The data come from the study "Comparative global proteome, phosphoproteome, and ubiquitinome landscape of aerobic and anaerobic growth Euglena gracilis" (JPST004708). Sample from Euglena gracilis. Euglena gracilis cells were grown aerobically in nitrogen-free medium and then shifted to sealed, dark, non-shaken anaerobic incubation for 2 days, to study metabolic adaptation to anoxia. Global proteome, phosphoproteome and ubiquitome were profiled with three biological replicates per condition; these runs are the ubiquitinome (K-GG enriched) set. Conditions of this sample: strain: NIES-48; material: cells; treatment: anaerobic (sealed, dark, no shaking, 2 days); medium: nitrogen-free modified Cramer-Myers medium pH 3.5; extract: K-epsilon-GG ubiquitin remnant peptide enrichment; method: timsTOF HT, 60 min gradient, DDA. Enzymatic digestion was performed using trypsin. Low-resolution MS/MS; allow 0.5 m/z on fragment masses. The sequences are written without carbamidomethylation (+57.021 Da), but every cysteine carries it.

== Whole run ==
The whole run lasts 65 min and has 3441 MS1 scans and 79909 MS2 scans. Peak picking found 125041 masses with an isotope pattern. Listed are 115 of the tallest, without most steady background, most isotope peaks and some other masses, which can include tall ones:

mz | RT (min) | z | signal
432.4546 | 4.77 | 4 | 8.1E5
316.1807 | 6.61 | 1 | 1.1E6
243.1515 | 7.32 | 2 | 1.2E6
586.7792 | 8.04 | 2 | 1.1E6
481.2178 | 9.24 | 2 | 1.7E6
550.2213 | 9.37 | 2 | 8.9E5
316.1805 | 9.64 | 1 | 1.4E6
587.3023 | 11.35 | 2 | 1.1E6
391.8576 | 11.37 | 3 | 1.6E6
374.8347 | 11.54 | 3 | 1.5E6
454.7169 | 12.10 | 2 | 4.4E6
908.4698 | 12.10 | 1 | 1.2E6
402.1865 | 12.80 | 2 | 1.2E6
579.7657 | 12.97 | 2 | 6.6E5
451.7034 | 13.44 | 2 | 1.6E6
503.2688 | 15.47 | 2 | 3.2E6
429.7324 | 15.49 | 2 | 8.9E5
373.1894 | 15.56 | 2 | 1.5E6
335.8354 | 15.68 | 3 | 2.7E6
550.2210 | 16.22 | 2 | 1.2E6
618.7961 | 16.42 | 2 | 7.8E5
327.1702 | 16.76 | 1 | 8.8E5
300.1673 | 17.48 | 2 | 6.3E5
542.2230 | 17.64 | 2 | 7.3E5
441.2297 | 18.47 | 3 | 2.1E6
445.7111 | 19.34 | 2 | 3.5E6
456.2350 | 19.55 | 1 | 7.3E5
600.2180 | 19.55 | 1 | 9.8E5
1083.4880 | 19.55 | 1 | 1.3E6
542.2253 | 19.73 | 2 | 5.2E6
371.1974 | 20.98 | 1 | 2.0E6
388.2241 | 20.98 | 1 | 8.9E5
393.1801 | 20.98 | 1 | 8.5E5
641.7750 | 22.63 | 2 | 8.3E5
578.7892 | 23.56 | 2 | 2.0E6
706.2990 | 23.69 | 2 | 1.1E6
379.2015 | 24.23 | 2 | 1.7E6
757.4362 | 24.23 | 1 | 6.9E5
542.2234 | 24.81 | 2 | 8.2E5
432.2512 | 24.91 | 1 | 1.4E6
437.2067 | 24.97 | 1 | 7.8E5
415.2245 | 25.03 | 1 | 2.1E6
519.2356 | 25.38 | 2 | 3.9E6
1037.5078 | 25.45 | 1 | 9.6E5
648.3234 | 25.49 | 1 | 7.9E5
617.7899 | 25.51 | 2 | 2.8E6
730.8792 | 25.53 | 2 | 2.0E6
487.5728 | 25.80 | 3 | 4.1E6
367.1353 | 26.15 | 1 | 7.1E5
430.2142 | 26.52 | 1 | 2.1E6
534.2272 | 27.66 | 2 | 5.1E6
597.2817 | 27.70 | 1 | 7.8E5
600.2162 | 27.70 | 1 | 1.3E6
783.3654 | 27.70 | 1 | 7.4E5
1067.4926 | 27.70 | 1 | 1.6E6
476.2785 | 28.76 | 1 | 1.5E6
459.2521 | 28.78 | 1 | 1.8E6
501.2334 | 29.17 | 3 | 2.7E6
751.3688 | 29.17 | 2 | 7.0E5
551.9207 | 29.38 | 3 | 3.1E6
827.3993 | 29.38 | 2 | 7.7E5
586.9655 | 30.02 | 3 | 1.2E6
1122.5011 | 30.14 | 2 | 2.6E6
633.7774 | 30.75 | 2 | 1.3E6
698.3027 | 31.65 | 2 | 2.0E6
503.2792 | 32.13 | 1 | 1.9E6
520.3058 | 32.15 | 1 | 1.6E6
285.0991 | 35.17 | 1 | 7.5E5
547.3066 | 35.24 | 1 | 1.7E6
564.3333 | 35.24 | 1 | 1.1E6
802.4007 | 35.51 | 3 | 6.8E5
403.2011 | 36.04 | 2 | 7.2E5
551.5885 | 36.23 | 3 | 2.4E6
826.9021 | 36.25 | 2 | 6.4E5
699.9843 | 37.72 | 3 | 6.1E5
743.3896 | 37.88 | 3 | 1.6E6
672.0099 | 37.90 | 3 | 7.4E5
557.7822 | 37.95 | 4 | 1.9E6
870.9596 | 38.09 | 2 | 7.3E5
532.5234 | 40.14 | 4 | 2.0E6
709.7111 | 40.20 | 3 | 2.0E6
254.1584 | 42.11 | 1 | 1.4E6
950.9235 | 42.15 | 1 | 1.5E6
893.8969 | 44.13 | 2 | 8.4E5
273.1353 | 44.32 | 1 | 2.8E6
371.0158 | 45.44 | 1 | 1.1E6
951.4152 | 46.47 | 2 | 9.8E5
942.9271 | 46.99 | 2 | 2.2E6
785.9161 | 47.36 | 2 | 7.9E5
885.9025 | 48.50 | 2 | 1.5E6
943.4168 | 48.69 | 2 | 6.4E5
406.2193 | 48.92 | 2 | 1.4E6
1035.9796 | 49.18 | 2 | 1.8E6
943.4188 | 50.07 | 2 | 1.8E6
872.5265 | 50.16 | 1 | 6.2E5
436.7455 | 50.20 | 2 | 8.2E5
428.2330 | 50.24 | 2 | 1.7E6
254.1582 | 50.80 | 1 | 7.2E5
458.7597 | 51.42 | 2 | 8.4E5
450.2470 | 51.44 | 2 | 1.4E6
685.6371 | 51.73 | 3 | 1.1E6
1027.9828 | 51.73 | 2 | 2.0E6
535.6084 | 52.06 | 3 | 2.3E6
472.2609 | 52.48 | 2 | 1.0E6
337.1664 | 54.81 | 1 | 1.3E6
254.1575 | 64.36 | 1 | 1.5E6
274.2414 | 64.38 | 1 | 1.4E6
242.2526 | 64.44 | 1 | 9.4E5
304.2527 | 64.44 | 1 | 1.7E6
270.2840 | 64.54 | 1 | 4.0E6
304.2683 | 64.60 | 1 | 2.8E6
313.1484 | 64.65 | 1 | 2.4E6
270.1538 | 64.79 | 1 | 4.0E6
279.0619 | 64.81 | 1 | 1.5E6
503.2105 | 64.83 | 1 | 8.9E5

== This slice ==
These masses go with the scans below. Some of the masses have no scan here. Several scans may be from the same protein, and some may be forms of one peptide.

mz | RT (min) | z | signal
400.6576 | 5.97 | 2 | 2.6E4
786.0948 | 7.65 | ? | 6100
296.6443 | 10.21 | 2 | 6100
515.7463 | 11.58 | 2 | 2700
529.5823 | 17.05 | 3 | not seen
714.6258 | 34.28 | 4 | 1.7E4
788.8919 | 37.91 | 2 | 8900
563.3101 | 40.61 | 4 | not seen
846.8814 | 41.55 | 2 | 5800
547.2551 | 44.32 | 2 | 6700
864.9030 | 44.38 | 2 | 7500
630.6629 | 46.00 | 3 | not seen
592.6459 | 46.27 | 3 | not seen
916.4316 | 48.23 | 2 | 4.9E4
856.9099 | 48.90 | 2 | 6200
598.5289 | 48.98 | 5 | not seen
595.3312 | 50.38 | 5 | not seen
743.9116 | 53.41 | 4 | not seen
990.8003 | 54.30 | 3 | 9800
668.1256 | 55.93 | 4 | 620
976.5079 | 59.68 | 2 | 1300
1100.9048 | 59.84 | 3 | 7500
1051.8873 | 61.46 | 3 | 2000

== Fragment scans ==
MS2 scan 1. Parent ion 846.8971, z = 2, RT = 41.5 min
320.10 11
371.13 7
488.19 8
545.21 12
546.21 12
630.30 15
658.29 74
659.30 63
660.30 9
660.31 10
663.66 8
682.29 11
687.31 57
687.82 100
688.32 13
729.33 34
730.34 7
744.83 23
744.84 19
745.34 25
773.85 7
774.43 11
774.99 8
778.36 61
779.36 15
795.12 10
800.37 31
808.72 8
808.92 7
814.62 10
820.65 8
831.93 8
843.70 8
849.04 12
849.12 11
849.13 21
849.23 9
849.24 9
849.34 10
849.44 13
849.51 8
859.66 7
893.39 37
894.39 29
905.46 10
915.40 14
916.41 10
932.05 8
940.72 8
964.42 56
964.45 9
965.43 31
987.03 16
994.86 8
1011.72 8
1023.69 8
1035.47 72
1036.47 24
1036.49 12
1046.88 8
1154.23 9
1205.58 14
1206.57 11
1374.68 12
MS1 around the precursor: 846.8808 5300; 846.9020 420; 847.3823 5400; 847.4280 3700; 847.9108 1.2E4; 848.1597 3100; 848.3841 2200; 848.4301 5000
Putative peptide: GFDPAGLAADPETFER
ID confidence: 99%
Source protein: a variant or close relative of Chloroplast light-harvesting complex I protein Lhca2 (A4QPI4, Euglena gracilis)
Peak labels:
y6: 778.36
y7: 893.39
y8: 964.42
y9: 1035.47
y11: 1205.58
y13 2+: 687.82
y14 2+: 744.83
b3: 320.10
b5: 488.19
b6: 545.21
b7: 658.29
b8: 729.33
b9: 800.37
b10: 915.40
a7: 630.30
b8 isotope: 730.34
y6 isotope: 779.36
b10 isotope: 916.41
y9 isotope: 1036.47
y11 isotope: 1206.57

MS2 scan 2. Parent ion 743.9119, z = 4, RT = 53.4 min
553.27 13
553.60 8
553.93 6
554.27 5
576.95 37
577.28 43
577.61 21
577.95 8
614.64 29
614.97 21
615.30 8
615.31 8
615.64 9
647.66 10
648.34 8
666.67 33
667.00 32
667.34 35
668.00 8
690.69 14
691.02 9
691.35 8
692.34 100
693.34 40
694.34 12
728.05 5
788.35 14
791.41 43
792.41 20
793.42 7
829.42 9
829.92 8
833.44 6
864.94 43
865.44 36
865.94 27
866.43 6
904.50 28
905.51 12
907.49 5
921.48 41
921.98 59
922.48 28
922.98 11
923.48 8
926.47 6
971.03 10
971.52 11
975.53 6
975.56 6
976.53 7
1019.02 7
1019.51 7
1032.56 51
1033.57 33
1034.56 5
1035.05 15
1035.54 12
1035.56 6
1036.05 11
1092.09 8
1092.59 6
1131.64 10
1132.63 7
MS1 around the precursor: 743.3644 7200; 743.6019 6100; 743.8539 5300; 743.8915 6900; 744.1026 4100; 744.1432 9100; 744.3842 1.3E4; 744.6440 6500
Putative peptide: MRIAEVYHGRLAM[Oxidation]LAIVGALVPDYLGK
ID confidence: 60%
Alternatives: M[Oxidation]RIAEVYHGRLAMLAIVGALVPDYLGK (prob. 30%)
Too few site-determining ions to place the modification firmly.
Source protein: a variant or close relative of Chloroplast light-harvesting complex I protein Lhca2 (A4QPI4, Euglena gracilis)
Peak labels for the first candidate:
y6: 692.34
y7: 791.41
y8: 904.50
y9: 975.53
y10: 1032.56
y11: 1131.64
y15 2+: 788.35
b14 2+: 829.42
b15 2+: 864.94
b16 2+: 921.98
b16 3+: 614.97
b17 2+: 971.52
b18 3+: 667.00
b19 2+: 1035.05
b15 3+ or y5-H2O: 577.28
y6 isotope: 693.34
y7 isotope: 792.41
y8 isotope: 905.51
y10 isotope: 1033.57
y11 isotope: 1132.63

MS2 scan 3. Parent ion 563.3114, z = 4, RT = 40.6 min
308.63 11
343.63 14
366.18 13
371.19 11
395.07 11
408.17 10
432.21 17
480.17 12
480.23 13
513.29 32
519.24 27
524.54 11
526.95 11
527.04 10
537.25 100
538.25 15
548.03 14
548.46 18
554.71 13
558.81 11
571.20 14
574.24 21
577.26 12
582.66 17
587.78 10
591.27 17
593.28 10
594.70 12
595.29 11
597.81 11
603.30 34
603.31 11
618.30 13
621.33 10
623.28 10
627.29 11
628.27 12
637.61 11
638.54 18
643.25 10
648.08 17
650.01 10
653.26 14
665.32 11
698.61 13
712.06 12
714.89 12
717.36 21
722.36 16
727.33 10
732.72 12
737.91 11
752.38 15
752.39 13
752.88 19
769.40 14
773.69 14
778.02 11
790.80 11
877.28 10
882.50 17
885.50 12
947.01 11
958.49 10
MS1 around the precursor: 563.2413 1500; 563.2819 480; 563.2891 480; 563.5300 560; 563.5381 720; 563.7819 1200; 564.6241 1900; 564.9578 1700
Putative peptide: HVVGGSPLANLADHLQQPLQR
ID confidence: 99%
Source protein: a variant or close relative of Chloroplast light-harvesting complex I protein Lhca2 (A4QPI4, Euglena gracilis)
Peak labels:
y4: 513.29
y6: 769.40
y7: 882.50
y10 2+: 603.30
b6: 537.25
b5-H2O: 432.21
b6-H2O: 519.24
y13 2+ or y6-NH3: 752.38
b6 isotope: 538.25

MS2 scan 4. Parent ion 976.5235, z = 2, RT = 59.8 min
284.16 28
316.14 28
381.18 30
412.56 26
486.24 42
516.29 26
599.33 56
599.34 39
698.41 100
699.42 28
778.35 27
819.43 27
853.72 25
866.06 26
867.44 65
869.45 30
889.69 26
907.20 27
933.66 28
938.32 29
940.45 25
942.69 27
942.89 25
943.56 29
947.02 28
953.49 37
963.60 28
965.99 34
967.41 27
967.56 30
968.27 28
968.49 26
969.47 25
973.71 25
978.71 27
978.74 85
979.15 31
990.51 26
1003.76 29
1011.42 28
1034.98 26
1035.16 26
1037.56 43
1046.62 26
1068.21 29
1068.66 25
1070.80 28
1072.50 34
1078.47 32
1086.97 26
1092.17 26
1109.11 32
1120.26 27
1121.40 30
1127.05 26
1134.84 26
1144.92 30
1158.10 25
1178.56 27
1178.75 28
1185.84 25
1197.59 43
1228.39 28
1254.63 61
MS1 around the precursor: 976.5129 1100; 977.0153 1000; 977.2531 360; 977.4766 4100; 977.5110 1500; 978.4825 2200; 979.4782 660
Putative peptide: LAMLGIVGCVAPELFFSK
ID confidence: 99%
Source protein: a variant or close relative of Chloroplast light-harvesting complex I protein Lhca2 (A4QPI4, Euglena gracilis)
Peak labels:
y3: 381.18
y7: 867.44
y9: 1037.56
y10: 1197.59
y11: 1254.63
b3: 316.14
b5: 486.24
b6: 599.33
b7: 698.41
precursor-H2O 2+: 967.56
b7 isotope: 699.42

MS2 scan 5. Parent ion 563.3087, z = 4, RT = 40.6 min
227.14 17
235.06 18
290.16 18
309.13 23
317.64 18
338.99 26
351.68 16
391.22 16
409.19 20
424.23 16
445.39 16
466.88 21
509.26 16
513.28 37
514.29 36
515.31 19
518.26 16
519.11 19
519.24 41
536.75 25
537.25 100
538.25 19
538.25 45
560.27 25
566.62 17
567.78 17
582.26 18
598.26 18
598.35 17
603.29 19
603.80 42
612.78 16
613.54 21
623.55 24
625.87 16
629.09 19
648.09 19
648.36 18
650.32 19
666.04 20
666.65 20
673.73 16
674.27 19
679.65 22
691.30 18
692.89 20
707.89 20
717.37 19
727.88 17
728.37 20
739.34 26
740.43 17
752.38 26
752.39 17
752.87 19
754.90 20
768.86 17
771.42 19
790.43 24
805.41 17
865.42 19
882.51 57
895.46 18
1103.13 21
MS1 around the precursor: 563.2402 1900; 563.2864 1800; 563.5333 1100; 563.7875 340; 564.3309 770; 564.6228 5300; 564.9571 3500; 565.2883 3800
Same precursor as scan 3 and at about the same time. Shared peaks include scan 3's b6, y4 and y7.
Putative peptide: HVVGGSPLANLADHLQQPLQR
ID confidence: 99%
Source protein: a variant or close relative of Chloroplast light-harvesting complex I protein Lhca2 (A4QPI4, Euglena gracilis)
Peak labels:
y4: 513.28
y7: 882.51
y10 2+: 603.80
b6: 537.25
b7 2+: 317.64
b10 2+: 466.88
b16 2+: 805.41
y7-NH3: 865.42
b6-H2O: 519.24
y13 2+ or y6-NH3: 752.38
b6 isotope: 538.25

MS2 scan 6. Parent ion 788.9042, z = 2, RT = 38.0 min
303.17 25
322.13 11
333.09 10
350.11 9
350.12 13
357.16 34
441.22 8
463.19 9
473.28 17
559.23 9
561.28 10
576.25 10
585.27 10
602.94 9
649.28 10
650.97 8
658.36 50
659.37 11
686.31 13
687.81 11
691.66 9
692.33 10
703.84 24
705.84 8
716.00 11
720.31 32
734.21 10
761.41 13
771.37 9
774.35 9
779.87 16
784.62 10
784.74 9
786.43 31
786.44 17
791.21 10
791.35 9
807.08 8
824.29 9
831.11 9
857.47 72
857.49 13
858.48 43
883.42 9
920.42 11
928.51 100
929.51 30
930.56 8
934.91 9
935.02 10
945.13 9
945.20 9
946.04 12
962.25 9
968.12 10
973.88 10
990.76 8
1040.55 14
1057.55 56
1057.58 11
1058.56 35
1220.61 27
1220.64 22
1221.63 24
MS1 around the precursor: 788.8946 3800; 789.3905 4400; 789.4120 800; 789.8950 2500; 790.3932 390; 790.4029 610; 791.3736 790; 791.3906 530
Putative peptide: GIWYEAAQNAGIGVK
ID confidence: 99%
Source protein: a variant or close relative of Chloroplast light-harvesting complex I protein Lhca2 (A4QPI4, Euglena gracilis)
Peak labels:
y3: 303.17
y5: 473.28
y7: 658.36
y8: 786.43
y9: 857.47
y10: 928.51
y11: 1057.55
y12: 1220.61
y13 2+: 703.84
b3: 357.16
b5: 649.28
b6: 720.31
b7: 791.35
y11-NH3: 1040.55
a6: 692.33
precursor-H2O 2+: 779.87
y7 isotope: 659.37
y10 isotope: 929.51

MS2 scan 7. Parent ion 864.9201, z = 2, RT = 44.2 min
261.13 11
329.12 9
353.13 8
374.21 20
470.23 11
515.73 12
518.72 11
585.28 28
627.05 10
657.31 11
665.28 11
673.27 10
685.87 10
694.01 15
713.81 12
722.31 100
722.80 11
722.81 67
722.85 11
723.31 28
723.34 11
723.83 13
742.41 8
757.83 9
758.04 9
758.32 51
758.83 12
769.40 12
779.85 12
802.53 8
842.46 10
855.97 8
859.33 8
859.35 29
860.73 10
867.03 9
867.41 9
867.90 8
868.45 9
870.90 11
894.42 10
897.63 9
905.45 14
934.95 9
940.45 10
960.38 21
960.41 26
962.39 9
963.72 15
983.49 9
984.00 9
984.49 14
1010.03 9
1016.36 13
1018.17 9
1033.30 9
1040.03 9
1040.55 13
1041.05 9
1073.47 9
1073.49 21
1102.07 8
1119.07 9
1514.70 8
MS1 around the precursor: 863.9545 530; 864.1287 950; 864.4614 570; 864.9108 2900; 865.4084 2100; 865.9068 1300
Putative peptide: TLAPSWLTGEYYGDR
ID confidence: 99%
Source protein: a variant or close relative of Chloroplast light-harvesting complex I protein Lhca2 (A4QPI4, Euglena gracilis)
Peak labels:
y5: 673.27
y7: 859.35
y8: 960.41
y9: 1073.49
y12 2+: 722.31
y13: 1514.70
y13 2+: 758.32
b5: 470.23
b7: 769.40
y3-H2O: 329.12
precursor-H2O 2+: 855.97

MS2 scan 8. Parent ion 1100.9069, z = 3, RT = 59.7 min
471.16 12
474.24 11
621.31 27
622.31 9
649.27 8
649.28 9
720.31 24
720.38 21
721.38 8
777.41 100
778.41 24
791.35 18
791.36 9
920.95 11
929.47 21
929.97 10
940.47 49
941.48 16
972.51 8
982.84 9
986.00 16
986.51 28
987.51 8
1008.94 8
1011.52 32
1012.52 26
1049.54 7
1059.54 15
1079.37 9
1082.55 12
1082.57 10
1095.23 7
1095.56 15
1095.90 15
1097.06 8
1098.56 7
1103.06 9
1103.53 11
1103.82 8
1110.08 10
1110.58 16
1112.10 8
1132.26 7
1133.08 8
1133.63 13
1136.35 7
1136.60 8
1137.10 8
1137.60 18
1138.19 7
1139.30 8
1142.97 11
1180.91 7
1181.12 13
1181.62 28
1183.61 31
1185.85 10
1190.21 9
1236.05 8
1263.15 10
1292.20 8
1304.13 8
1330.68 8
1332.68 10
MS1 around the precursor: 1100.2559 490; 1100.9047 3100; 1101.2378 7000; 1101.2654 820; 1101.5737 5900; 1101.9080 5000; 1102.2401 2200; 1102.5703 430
Putative peptide: GIWYEAAQNAGIGVKEVAIFTAAYGVFEVAR
ID confidence: 90%
Source protein: a variant or close relative of Chloroplast light-harvesting complex I protein Lhca2 (A4QPI4, Euglena gracilis)
Peak labels:
y4: 474.24
y5: 621.31
y6: 720.38
y7: 777.41
y8: 940.47
y9: 1011.52
y10: 1082.55
y11: 1183.61
y12: 1330.68
b5: 649.28
b7: 791.35
b18 2+: 929.47
b19 2+: 986.51
b20 2+: 1059.54
b21 2+: 1110.58
b23 2+: 1181.12
b24 2+: 1263.15
b22-H2O 2+: 1136.60
precursor-H2O 3+: 1095.23
y5 isotope: 622.31
y6 isotope: 721.38
y7 isotope: 778.41
y8 isotope: 941.48
y9 isotope: 1012.52

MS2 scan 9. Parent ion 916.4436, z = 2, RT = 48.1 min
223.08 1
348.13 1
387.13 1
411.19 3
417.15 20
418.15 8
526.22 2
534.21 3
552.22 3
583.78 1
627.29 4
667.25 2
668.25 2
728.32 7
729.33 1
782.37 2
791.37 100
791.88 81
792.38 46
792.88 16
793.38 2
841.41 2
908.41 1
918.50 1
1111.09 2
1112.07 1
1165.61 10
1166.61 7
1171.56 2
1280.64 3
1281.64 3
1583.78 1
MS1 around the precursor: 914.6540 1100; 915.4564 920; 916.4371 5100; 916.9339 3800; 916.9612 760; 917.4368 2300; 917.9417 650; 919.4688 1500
Putative peptide: SYPGFDPLNLTTDYTK
ID confidence: 99%
Source protein: a variant or close relative of Chloroplast light-harvesting complex I protein Lhca2 (A4QPI4, Euglena gracilis)
Peak labels:
y3: 411.19
y4: 526.22
y5: 627.29
y6: 728.32
y7: 841.41
y10: 1165.61
y11: 1280.64
y14 2+: 791.37
b3: 348.13
b5: 552.22
b6: 667.25
y14-H2O 2+: 782.37
b4-H2O: 387.13
b5-H2O: 534.21
a2: 223.08
y6 isotope: 729.33
y10 isotope: 1166.61
y11 isotope: 1281.64

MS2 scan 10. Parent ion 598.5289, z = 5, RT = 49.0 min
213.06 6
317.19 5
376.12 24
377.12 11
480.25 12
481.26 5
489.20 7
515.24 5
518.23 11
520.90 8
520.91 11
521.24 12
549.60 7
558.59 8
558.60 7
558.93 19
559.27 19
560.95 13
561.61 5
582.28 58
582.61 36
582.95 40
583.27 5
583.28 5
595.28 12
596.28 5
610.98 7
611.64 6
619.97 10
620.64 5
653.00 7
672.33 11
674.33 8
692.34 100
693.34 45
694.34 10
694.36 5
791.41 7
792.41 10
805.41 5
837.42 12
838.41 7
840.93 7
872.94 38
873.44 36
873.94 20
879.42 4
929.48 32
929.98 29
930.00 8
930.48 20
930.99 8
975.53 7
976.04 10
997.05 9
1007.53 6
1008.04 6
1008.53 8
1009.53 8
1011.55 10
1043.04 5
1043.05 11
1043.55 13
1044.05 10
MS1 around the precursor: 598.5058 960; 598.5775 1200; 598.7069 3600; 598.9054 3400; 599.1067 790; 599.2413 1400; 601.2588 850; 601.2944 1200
Putative peptide: M[Oxidation]RIAEVYHGRLAM[Oxidation]LAIVGALVPDYLGK
ID confidence: 99%
Source protein: a variant or close relative of Chloroplast light-harvesting complex I protein Lhca2 (A4QPI4, Euglena gracilis)
Peak labels:
y3: 317.19
y4: 480.25
y5: 595.28
y6: 692.34
y7: 791.41
y9: 975.53
b7: 879.42
b13 3+: 521.24
b14 3+: 558.93
b15 2+: 872.94
b15 3+: 582.28
b16 2+: 929.98
b18 2+: 1007.53
b19 2+: 1043.55
y6-H2O: 674.33
b18 3+ or b11 2+: 672.33
b14 2+ or b23 3+: 837.42
y4 isotope: 481.26
y5 isotope: 596.28
y6 isotope: 693.34

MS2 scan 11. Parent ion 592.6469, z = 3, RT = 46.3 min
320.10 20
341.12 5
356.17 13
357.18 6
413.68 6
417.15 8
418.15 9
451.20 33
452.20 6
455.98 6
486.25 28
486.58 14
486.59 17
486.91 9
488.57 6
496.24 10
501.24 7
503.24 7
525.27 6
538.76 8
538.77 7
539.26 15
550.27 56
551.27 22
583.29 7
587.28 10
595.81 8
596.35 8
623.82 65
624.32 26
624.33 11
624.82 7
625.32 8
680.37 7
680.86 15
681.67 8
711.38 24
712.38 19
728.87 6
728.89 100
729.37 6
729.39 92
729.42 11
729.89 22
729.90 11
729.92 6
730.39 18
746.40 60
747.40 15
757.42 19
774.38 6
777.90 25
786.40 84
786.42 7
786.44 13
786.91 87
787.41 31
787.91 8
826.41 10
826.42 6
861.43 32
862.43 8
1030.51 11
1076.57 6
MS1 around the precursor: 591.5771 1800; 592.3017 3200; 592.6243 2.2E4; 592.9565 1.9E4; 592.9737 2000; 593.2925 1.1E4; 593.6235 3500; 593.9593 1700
Putative peptide: GFDPLGLSKDPVVFER
ID confidence: 99%
Source protein: a variant or close relative of Chloroplast light-harvesting complex I protein Lhca2 (A4QPI4, Euglena gracilis)
Peak labels:
y3: 451.20
y4: 550.27
y6: 746.40
y7: 861.43
y9: 1076.57
y9 2+: 539.26
y10 2+: 595.81
y11 2+: 623.82
y12 2+: 680.86
y13 2+: 728.89
y14 2+: 786.91
b3: 320.10
b4: 417.15
b6: 587.28
b10: 1030.51
y8-H2O 2+ or y13 3+: 486.25
y3 isotope: 452.20
y4 isotope: 551.27
y6 isotope: 747.40
y7 isotope: 862.43

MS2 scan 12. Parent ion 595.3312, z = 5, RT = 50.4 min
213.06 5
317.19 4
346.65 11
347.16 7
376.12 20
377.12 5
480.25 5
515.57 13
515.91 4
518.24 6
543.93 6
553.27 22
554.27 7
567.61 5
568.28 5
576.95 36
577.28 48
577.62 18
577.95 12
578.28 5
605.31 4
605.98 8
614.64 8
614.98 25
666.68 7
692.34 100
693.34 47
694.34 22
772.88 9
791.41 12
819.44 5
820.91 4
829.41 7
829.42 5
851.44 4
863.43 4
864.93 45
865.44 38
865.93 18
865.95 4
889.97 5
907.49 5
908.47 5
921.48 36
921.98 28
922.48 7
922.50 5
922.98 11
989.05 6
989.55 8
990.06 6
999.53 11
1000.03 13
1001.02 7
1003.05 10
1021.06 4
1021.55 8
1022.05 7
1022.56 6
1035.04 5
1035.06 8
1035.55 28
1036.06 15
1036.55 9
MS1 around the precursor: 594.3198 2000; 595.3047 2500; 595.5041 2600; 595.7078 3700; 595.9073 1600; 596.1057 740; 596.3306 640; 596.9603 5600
Against scan 10, the neutral mass is about 15.99 Da lighter. Recurring here: that scan's y3, y4, y6 and y7. Moved by the same mass, divided by the ion's charge: scan 10's b7 to 863.43, b15 2+ to 864.93, b15 3+ to 576.95, b18 2+ to 1000.03, b19 2+ to 1035.55.
Putative peptide: MRIAEVYHGRLAM[Oxidation]LAIVGALVPDYLGK
ID confidence: 75%
Alternatives: M[Oxidation]RIAEVYHGRLAMLAIVGALVPDYLGK (prob. 15%)
Too few site-determining ions to place the modification firmly.
Source protein: a variant or close relative of Chloroplast light-harvesting complex I protein Lhca2 (A4QPI4, Euglena gracilis)
Peak labels for the first candidate:
y3: 317.19
y4: 480.25
y6: 692.34
y6 2+: 346.65
y7: 791.41
b7: 863.43
b13 2+: 772.88
b14 2+: 829.41
b15 2+: 864.93
b15 3+: 576.95
b16 2+: 921.48
b16 3+: 614.98
b18 2+: 1000.03
b19 2+: 1035.55
y6 isotope: 693.34

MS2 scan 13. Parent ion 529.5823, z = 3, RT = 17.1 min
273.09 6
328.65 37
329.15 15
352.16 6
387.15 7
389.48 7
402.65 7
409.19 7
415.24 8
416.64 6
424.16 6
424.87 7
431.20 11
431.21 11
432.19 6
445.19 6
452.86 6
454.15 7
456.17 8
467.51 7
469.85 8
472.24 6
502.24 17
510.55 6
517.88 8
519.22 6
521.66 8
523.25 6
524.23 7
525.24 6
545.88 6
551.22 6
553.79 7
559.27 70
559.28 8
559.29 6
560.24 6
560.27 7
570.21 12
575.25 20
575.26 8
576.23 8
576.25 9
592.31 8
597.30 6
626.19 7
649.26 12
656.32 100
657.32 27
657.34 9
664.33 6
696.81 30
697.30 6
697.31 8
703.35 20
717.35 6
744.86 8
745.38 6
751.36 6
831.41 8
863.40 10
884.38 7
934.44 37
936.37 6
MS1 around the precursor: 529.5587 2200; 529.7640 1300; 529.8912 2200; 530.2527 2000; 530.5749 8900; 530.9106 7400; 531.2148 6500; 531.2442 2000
Putative peptide: GHGGFNWQKGDLDR
ID confidence: 90%
Source protein: a variant or close relative of Chloroplast light-harvesting complex I protein Lhca2 (A4QPI4, Euglena gracilis)
Peak labels:
y5: 575.25
y6: 703.35
y7: 831.41
y12 2+: 696.81
b5: 456.17
b6: 570.21
b8: 884.38
b12 2+: 649.26
y2-NH3: 273.09

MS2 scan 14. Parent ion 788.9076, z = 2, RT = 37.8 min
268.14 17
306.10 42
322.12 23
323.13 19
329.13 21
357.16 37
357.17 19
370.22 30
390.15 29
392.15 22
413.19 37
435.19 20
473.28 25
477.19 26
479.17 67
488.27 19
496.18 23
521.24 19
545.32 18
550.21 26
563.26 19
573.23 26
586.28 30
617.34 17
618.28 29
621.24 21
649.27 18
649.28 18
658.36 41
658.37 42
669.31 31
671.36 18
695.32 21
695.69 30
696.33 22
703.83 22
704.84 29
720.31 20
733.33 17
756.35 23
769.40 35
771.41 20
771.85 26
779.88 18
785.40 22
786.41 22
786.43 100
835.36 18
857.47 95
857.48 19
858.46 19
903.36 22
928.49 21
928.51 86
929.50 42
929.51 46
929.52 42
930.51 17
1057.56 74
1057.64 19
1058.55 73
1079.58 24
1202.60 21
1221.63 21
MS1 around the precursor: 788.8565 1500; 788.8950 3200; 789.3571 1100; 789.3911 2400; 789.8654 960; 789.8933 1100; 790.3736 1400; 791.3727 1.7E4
The same precursor as scan 6 and at about the same time. Recurring here: scan 6's b6, y5, y7, y8, y9, y10, y11 and y13 2+.
Putative peptide: GIWYEAAQNAGIGVK
ID confidence: 99%
Source protein: a variant or close relative of Chloroplast light-harvesting complex I protein Lhca2 (A4QPI4, Euglena gracilis)
Peak labels:
y5: 473.28
y7: 658.37
y8: 786.43
y9: 857.47
y10: 928.51
y11: 1057.56
y13 2+: 703.83
b3: 357.16
b5: 649.27
b6: 720.31
y12-H2O: 1202.60
a3: 329.13
a5: 621.24
precursor-H2O 2+: 779.88
y10 isotope: 929.50

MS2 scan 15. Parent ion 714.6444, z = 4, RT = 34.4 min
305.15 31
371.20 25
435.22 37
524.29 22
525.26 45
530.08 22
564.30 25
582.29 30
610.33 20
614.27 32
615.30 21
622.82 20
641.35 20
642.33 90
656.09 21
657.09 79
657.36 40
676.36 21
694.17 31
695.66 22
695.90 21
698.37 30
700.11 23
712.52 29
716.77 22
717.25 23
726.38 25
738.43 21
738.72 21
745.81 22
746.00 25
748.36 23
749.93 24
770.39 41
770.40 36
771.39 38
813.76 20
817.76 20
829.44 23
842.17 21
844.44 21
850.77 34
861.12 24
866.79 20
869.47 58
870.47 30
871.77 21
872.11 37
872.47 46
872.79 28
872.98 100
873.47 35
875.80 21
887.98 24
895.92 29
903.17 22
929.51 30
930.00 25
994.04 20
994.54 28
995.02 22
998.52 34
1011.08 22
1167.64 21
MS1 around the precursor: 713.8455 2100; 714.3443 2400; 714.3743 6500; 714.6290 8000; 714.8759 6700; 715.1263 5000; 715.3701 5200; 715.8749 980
Putative peptide: LQEIKN[Deamidated]GRLAMTAM[Oxidation]LGLEVQSHITGK
ID confidence: 80%
Source protein: a variant or close relative of Chloroplast light-harvesting complex I protein Lhca2 (A4QPI4, Euglena gracilis), if the peptide is right
Peak labels:
y3: 305.15
y6: 642.33
y7: 770.39
y8: 869.47
y8 2+: 435.22
y9: 998.52
y12 2+: 641.35
y23 3+: 829.44
y24 3+: 872.11
b3: 371.20
b15 2+: 844.44
b16 2+: 872.98
b16 3+: 582.29
b17 2+: 929.51
b18 2+: 994.04
y8 isotope: 870.47

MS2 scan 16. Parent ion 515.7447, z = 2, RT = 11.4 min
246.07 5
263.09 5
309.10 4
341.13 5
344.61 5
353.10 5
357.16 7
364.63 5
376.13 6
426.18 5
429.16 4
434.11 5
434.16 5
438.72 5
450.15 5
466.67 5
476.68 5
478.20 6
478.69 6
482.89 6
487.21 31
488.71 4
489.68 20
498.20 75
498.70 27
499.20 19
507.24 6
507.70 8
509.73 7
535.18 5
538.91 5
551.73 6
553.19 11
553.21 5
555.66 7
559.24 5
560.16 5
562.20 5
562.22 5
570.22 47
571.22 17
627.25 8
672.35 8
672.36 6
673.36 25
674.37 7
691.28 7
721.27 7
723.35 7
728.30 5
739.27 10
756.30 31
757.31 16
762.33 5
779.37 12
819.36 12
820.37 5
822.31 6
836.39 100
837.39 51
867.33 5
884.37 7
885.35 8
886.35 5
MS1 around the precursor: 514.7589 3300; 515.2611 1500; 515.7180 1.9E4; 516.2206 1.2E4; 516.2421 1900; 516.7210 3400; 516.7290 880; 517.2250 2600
Putative peptide: GHGGFNWQK
ID confidence: 99%
Source protein: a variant or close relative of Chloroplast light-harvesting complex I protein Lhca2 (A4QPI4, Euglena gracilis)
Peak labels:
y6: 779.37
y7: 836.39
y8 2+: 487.21
b4: 309.10
b6: 570.22
b7: 756.30
b8: 884.37
y6-NH3: 762.33
y7-NH3: 819.36
b6-NH3: 553.19
b7-NH3: 739.27
b8-NH3: 867.33
a7: 728.30
precursor-NH3 2+: 507.70
b6 isotope: 571.22
b7 isotope: 757.31
y7-NH3 isotope: 820.37
y7 isotope: 837.39

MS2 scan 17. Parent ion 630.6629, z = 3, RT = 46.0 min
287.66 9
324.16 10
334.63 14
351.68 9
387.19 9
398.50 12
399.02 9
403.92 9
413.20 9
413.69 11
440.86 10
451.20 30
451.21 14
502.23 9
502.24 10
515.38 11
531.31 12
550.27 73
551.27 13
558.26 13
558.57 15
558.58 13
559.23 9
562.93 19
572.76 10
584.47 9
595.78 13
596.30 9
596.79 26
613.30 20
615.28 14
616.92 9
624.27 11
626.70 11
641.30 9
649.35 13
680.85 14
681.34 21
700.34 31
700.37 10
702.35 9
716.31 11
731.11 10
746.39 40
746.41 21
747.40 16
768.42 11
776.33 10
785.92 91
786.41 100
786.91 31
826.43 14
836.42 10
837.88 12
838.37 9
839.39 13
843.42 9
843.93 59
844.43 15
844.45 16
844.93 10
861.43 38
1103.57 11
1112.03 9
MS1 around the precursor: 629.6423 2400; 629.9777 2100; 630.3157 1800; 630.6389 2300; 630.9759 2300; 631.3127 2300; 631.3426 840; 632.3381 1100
Against scan 11, the neutral mass is about 114.05 Da heavier. Recurring here: that scan's y3, y4, y6 and y7. Moved by the same mass, divided by the ion's charge: that scan's y9 2+ to 595.78, y13 2+ to 786.41, y14 2+ to 843.93.
Putative peptide: GFDPLGLSK[GG]DPVVFER
ID confidence: 99%
Source protein: a variant or close relative of Chloroplast light-harvesting complex I protein Lhca2 (A4QPI4, Euglena gracilis)
Peak labels:
y3: 451.20
y4: 550.27
y5: 649.35
y6: 746.39
y7: 861.43
y8: 1103.57
y9 2+: 595.78
y11 2+: 681.34
y13 2+: 786.41
y14 2+: 843.93
b7: 700.34
b9 2+: 515.38
b10 2+: 572.76
y7-NH3: 844.43
a5: 502.24
y4 isotope: 551.27

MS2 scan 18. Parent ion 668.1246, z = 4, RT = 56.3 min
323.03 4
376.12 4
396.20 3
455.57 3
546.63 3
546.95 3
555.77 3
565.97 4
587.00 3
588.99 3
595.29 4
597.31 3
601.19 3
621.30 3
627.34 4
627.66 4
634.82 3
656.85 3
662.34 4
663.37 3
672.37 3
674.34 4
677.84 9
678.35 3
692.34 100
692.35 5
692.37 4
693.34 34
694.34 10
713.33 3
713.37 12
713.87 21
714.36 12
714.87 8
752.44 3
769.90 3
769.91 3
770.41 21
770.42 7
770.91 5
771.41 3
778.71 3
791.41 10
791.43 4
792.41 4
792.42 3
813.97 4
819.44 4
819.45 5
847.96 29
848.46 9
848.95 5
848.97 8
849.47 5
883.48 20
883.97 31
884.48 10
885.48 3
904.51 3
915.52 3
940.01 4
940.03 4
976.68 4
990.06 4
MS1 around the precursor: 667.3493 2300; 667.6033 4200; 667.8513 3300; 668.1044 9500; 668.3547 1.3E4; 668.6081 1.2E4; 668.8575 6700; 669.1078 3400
Relative to scan 10, the neutral mass is about 319.14 Da lighter. Recurring here: that scan's y5, y6 and y7. Moved by the same mass, divided by the ion's charge: that scan's b18 2+ to 847.96 (b16 2+ here), b19 2+ to 883.97 (b17 2+ here).
Putative peptide: IAEVYHGRLAMLAIVGALVPDYLGK
ID confidence: 99%
Source protein: a variant or close relative of Chloroplast light-harvesting complex I protein Lhca2 (A4QPI4, Euglena gracilis)
Peak labels:
y5: 595.29
y6: 692.34
y7: 791.41
y8: 904.51
b6: 713.37
b7: 770.41
b12 2+: 677.84
b13 2+: 713.87
b14 2+: 769.90
b15 2+: 819.45
b16 2+: 847.96
b17 2+: 883.97
b18 2+: 940.03
y6-H2O: 674.34

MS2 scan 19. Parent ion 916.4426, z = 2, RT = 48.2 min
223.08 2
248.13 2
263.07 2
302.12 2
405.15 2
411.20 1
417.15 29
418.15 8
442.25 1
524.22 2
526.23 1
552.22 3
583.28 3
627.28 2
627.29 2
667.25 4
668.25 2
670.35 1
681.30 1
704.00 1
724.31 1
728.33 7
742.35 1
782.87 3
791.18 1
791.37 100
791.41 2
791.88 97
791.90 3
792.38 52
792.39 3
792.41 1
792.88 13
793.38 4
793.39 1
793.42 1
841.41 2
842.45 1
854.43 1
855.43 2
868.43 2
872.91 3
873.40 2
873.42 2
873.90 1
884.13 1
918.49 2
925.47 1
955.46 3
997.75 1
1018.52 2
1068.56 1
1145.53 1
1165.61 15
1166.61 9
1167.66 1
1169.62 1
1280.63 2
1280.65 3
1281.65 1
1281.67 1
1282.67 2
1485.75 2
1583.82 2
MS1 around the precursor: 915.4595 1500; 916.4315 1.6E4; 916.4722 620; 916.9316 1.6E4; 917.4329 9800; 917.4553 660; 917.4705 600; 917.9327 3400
Same precursor as scan 9 and at about the same time. Shared peaks include scan 9's y3, y4, y5, y6, y7, y10, y11 and y14 2+.
Putative peptide: SYPGFDPLNLTTDYTK
ID confidence: 90%
Source protein: a variant or close relative of Chloroplast light-harvesting complex I protein Lhca2 (A4QPI4, Euglena gracilis)
Peak labels:
y2: 248.13
y3: 411.20
y4: 526.23
y5: 627.29
y6: 728.33
y7: 841.41
y8: 955.46
y10: 1165.61
y10 2+: 583.28
y11: 1280.65
y14 2+: 791.37
y15 2+: 872.91
b4: 405.15
b5: 552.22
b6: 667.25
b6 isotope: 668.25
y7 isotope: 842.45
y10 isotope: 1166.61
y11 isotope: 1281.65

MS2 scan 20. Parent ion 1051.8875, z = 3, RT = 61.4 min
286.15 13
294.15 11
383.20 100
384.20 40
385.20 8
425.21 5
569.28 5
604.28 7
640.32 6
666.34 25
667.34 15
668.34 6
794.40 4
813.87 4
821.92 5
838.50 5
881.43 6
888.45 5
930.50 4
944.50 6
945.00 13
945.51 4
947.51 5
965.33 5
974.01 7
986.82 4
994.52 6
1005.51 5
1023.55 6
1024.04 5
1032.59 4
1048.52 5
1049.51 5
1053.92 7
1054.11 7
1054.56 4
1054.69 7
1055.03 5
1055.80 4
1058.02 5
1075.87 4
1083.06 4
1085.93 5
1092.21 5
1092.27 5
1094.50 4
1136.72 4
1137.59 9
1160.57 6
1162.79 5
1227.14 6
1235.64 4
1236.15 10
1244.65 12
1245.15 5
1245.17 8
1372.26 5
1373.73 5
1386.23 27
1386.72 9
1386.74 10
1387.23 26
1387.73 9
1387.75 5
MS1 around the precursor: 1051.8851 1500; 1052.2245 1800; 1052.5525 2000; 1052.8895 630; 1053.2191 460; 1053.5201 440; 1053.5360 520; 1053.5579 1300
Putative peptide: SPITNLIDHLSSPLTANIGTNLSQPWPPVA
ID confidence: 90%
Source protein: a variant or close relative of Chloroplast light-harvesting complex I protein Lhca2 (A4QPI4, Euglena gracilis)
Peak labels:
y3: 286.15
y4: 383.20
y5: 569.28
y6: 666.34
y7: 794.40
y8: 881.43
y9: 994.52
b18 2+: 945.00
b20 2+: 1023.55
b22 2+: 1137.59
b24 2+: 1244.65
b26 2+: 1386.23
b24-NH3 2+ or b24-H2O 2+: 1236.15

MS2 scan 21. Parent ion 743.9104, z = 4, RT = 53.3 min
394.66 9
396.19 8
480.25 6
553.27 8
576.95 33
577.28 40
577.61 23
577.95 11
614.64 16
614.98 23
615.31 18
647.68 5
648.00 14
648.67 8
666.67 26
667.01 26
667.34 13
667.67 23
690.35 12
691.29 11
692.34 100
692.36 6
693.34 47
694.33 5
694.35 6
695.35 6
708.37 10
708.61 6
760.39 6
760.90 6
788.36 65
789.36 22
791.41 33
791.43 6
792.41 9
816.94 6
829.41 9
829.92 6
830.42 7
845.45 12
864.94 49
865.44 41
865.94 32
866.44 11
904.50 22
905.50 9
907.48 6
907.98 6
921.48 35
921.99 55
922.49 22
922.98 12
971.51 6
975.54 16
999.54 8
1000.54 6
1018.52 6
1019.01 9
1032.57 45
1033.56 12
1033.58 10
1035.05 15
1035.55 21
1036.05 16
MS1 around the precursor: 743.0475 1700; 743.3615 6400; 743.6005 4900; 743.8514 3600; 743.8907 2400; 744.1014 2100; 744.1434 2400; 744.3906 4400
Putative peptide: MRIAEVYHGRLAM[Oxidation]LAIVGALVPDYLGK
ID confidence: 45%
Alternatives: M[Oxidation]RIAEVYHGRLAMLAIVGALVPDYLGK (prob. 45%)
Too few site-determining ions to place the modification firmly.
Source protein: a variant or close relative of Chloroplast light-harvesting complex I protein Lhca2 (A4QPI4, Euglena gracilis)
Peak labels for the first candidate:
y4: 480.25
y6: 692.34
y7: 791.41
y7 2+: 396.19
y8: 904.50
y9: 975.54
y10: 1032.57
y15 2+: 788.36
b8: 1000.54
b14 2+: 829.41
b15 2+: 864.94
b15 3+: 576.95
b16 2+: 921.99
b16 3+: 614.98
b17 3+: 648.00
b18 2+: 999.54
b18 3+: 667.01
b19 2+: 1035.55
b7-H2O: 845.45
y8 isotope: 905.50
y10 isotope: 1033.56

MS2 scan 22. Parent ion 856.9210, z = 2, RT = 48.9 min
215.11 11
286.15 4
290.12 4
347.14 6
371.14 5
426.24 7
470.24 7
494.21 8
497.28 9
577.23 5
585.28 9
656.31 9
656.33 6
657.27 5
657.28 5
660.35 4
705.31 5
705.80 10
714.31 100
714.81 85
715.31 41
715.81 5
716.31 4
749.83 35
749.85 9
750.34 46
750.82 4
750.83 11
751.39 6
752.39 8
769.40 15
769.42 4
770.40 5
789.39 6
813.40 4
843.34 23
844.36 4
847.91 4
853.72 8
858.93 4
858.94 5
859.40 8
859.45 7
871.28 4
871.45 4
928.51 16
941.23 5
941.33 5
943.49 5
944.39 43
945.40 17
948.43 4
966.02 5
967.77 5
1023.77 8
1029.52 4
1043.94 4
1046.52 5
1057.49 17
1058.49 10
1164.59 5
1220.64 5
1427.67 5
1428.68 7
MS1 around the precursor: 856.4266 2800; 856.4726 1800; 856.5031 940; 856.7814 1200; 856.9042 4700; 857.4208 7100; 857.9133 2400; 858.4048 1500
Putative peptide: TLAPSWLTGEYFGDR
ID confidence: 99%
Source protein: a variant or close relative of Chloroplast light-harvesting complex I protein Lhca2 (A4QPI4, Euglena gracilis)
Peak labels:
y2: 290.12
y3: 347.14
y4: 494.21
y7: 843.34
y8: 944.39
y9: 1057.49
y12: 1427.67
y12 2+: 714.31
y13 2+: 750.34
b2: 215.11
b3: 286.15
b5: 470.24
b6: 656.31
b7: 769.40
b7-NH3: 752.39
y12-H2O 2+ or y12-NH3 2+: 705.80
precursor-H2O 2+: 847.91
y7 isotope: 844.36
y8 isotope: 945.40
y9 isotope: 1058.49

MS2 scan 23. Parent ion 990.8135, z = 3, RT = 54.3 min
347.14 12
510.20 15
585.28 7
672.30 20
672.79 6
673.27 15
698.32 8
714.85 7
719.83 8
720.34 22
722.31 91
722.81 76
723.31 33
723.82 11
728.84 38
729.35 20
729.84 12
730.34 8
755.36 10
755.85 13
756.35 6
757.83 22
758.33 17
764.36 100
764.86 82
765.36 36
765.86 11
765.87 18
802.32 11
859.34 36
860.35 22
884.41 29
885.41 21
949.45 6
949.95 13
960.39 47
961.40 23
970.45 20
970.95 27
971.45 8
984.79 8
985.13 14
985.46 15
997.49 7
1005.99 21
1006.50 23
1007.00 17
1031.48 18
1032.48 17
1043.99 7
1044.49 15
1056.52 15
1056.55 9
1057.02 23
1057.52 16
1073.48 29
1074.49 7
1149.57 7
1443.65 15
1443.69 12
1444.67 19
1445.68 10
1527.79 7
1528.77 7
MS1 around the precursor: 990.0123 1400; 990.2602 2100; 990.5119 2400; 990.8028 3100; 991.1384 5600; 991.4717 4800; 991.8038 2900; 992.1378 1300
Compared with scan 7, this peptide measures about 1241.59 Da heavier. Shared peaks include that scan's y5, y7, y8, y9, y12 2+ and y13 2+.
Putative peptide: SDERPLWFPNTLAPSWLTGEYYGDR
ID confidence: 99%
Source protein: a variant or close relative of Chloroplast light-harvesting complex I protein Lhca2 (A4QPI4, Euglena gracilis)
Peak labels:
y3: 347.14
y4: 510.20
y5: 673.27
y6: 802.32
y7: 859.34
y8: 960.39
y9: 1073.48
y12: 1443.65
y12 2+: 722.31
y13 2+: 757.83
y17 2+: 970.95
y18 2+: 1044.49
b5: 585.28
b6: 698.32
b7: 884.41
b8: 1031.48
b11 2+: 672.30
b12 2+: 728.84
b13: 1527.79
b13 2+: 764.36
b16 2+: 949.95
b17 2+: 1006.50
b18 2+: 1057.02
b20 2+: 1149.57
b12-H2O 2+: 719.83
b13-H2O 2+: 755.36
precursor-H2O 3+: 985.13
y7 isotope: 860.35
b7 isotope: 885.41
y8 isotope: 961.40
y9 isotope: 1074.49
b13 isotope: 1528.77

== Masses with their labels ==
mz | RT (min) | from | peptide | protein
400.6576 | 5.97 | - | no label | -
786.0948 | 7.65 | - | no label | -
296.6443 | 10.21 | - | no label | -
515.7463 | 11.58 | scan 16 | GHGGFNWQK | a variant or close relative of Chloroplast light-harvesting complex I protein Lhca2 (A4QPI4)
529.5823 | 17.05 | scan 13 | GHGGFNWQKGDLDR | a variant or close relative of Chloroplast light-harvesting complex I protein Lhca2 (A4QPI4)
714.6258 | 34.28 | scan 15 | LQEIKN[Deamidated]GRLAMTAM[Oxidation]LGLEVQSHITGK (uncertain) | a variant or close relative of Chloroplast light-harvesting complex I protein Lhca2 (A4QPI4), if the peptide is right
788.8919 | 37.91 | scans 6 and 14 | GIWYEAAQNAGIGVK | a variant or close relative of Chloroplast light-harvesting complex I protein Lhca2 (A4QPI4)
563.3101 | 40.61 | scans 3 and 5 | HVVGGSPLANLADHLQQPLQR | a variant or close relative of Chloroplast light-harvesting complex I protein Lhca2 (A4QPI4)
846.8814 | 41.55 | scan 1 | GFDPAGLAADPETFER | a variant or close relative of Chloroplast light-harvesting complex I protein Lhca2 (A4QPI4)
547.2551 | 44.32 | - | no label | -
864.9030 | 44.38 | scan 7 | TLAPSWLTGEYYGDR | a variant or close relative of Chloroplast light-harvesting complex I protein Lhca2 (A4QPI4)
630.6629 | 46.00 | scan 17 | GFDPLGLSK[GG]DPVVFER | a variant or close relative of Chloroplast light-harvesting complex I protein Lhca2 (A4QPI4)
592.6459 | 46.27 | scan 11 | GFDPLGLSKDPVVFER | a variant or close relative of Chloroplast light-harvesting complex I protein Lhca2 (A4QPI4)
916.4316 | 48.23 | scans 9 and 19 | SYPGFDPLNLTTDYTK | a variant or close relative of Chloroplast light-harvesting complex I protein Lhca2 (A4QPI4)
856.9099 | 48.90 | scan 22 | TLAPSWLTGEYFGDR | a variant or close relative of Chloroplast light-harvesting complex I protein Lhca2 (A4QPI4)
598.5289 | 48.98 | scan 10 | M[Oxidation]RIAEVYHGRLAM[Oxidation]LAIVGALVPDYLGK | a variant or close relative of Chloroplast light-harvesting complex I protein Lhca2 (A4QPI4)
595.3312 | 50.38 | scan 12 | MRIAEVYHGRLAM[Oxidation]LAIVGALVPDYLGK (site uncertain) | a variant or close relative of Chloroplast light-harvesting complex I protein Lhca2 (A4QPI4)
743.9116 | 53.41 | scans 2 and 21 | MRIAEVYHGRLAM[Oxidation]LAIVGALVPDYLGK (site uncertain) | a variant or close relative of Chloroplast light-harvesting complex I protein Lhca2 (A4QPI4)
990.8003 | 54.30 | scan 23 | SDERPLWFPNTLAPSWLTGEYYGDR | a variant or close relative of Chloroplast light-harvesting complex I protein Lhca2 (A4QPI4)
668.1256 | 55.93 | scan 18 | IAEVYHGRLAMLAIVGALVPDYLGK | a variant or close relative of Chloroplast light-harvesting complex I protein Lhca2 (A4QPI4)
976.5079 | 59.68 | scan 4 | LAMLGIVGCVAPELFFSK | a variant or close relative of Chloroplast light-harvesting complex I protein Lhca2 (A4QPI4)
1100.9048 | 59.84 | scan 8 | GIWYEAAQNAGIGVKEVAIFTAAYGVFEVAR | a variant or close relative of Chloroplast light-harvesting complex I protein Lhca2 (A4QPI4)
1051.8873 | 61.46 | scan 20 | SPITNLIDHLSSPLTANIGTNLSQPWPPVA | a variant or close relative of Chloroplast light-harvesting complex I protein Lhca2 (A4QPI4)

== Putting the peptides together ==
- Scans 1, 2, 3, 4, 5, 6, 7, 8, 9, 10, 11, 12, 13, 14, 16, 17, 18, 19, 20, 21, 22 and 23: 15 peptides of Chloroplast light-harvesting complex I protein Lhca2 (A4QPI4, Euglena gracilis) or of its close relatives. Scan 15 may belong here too.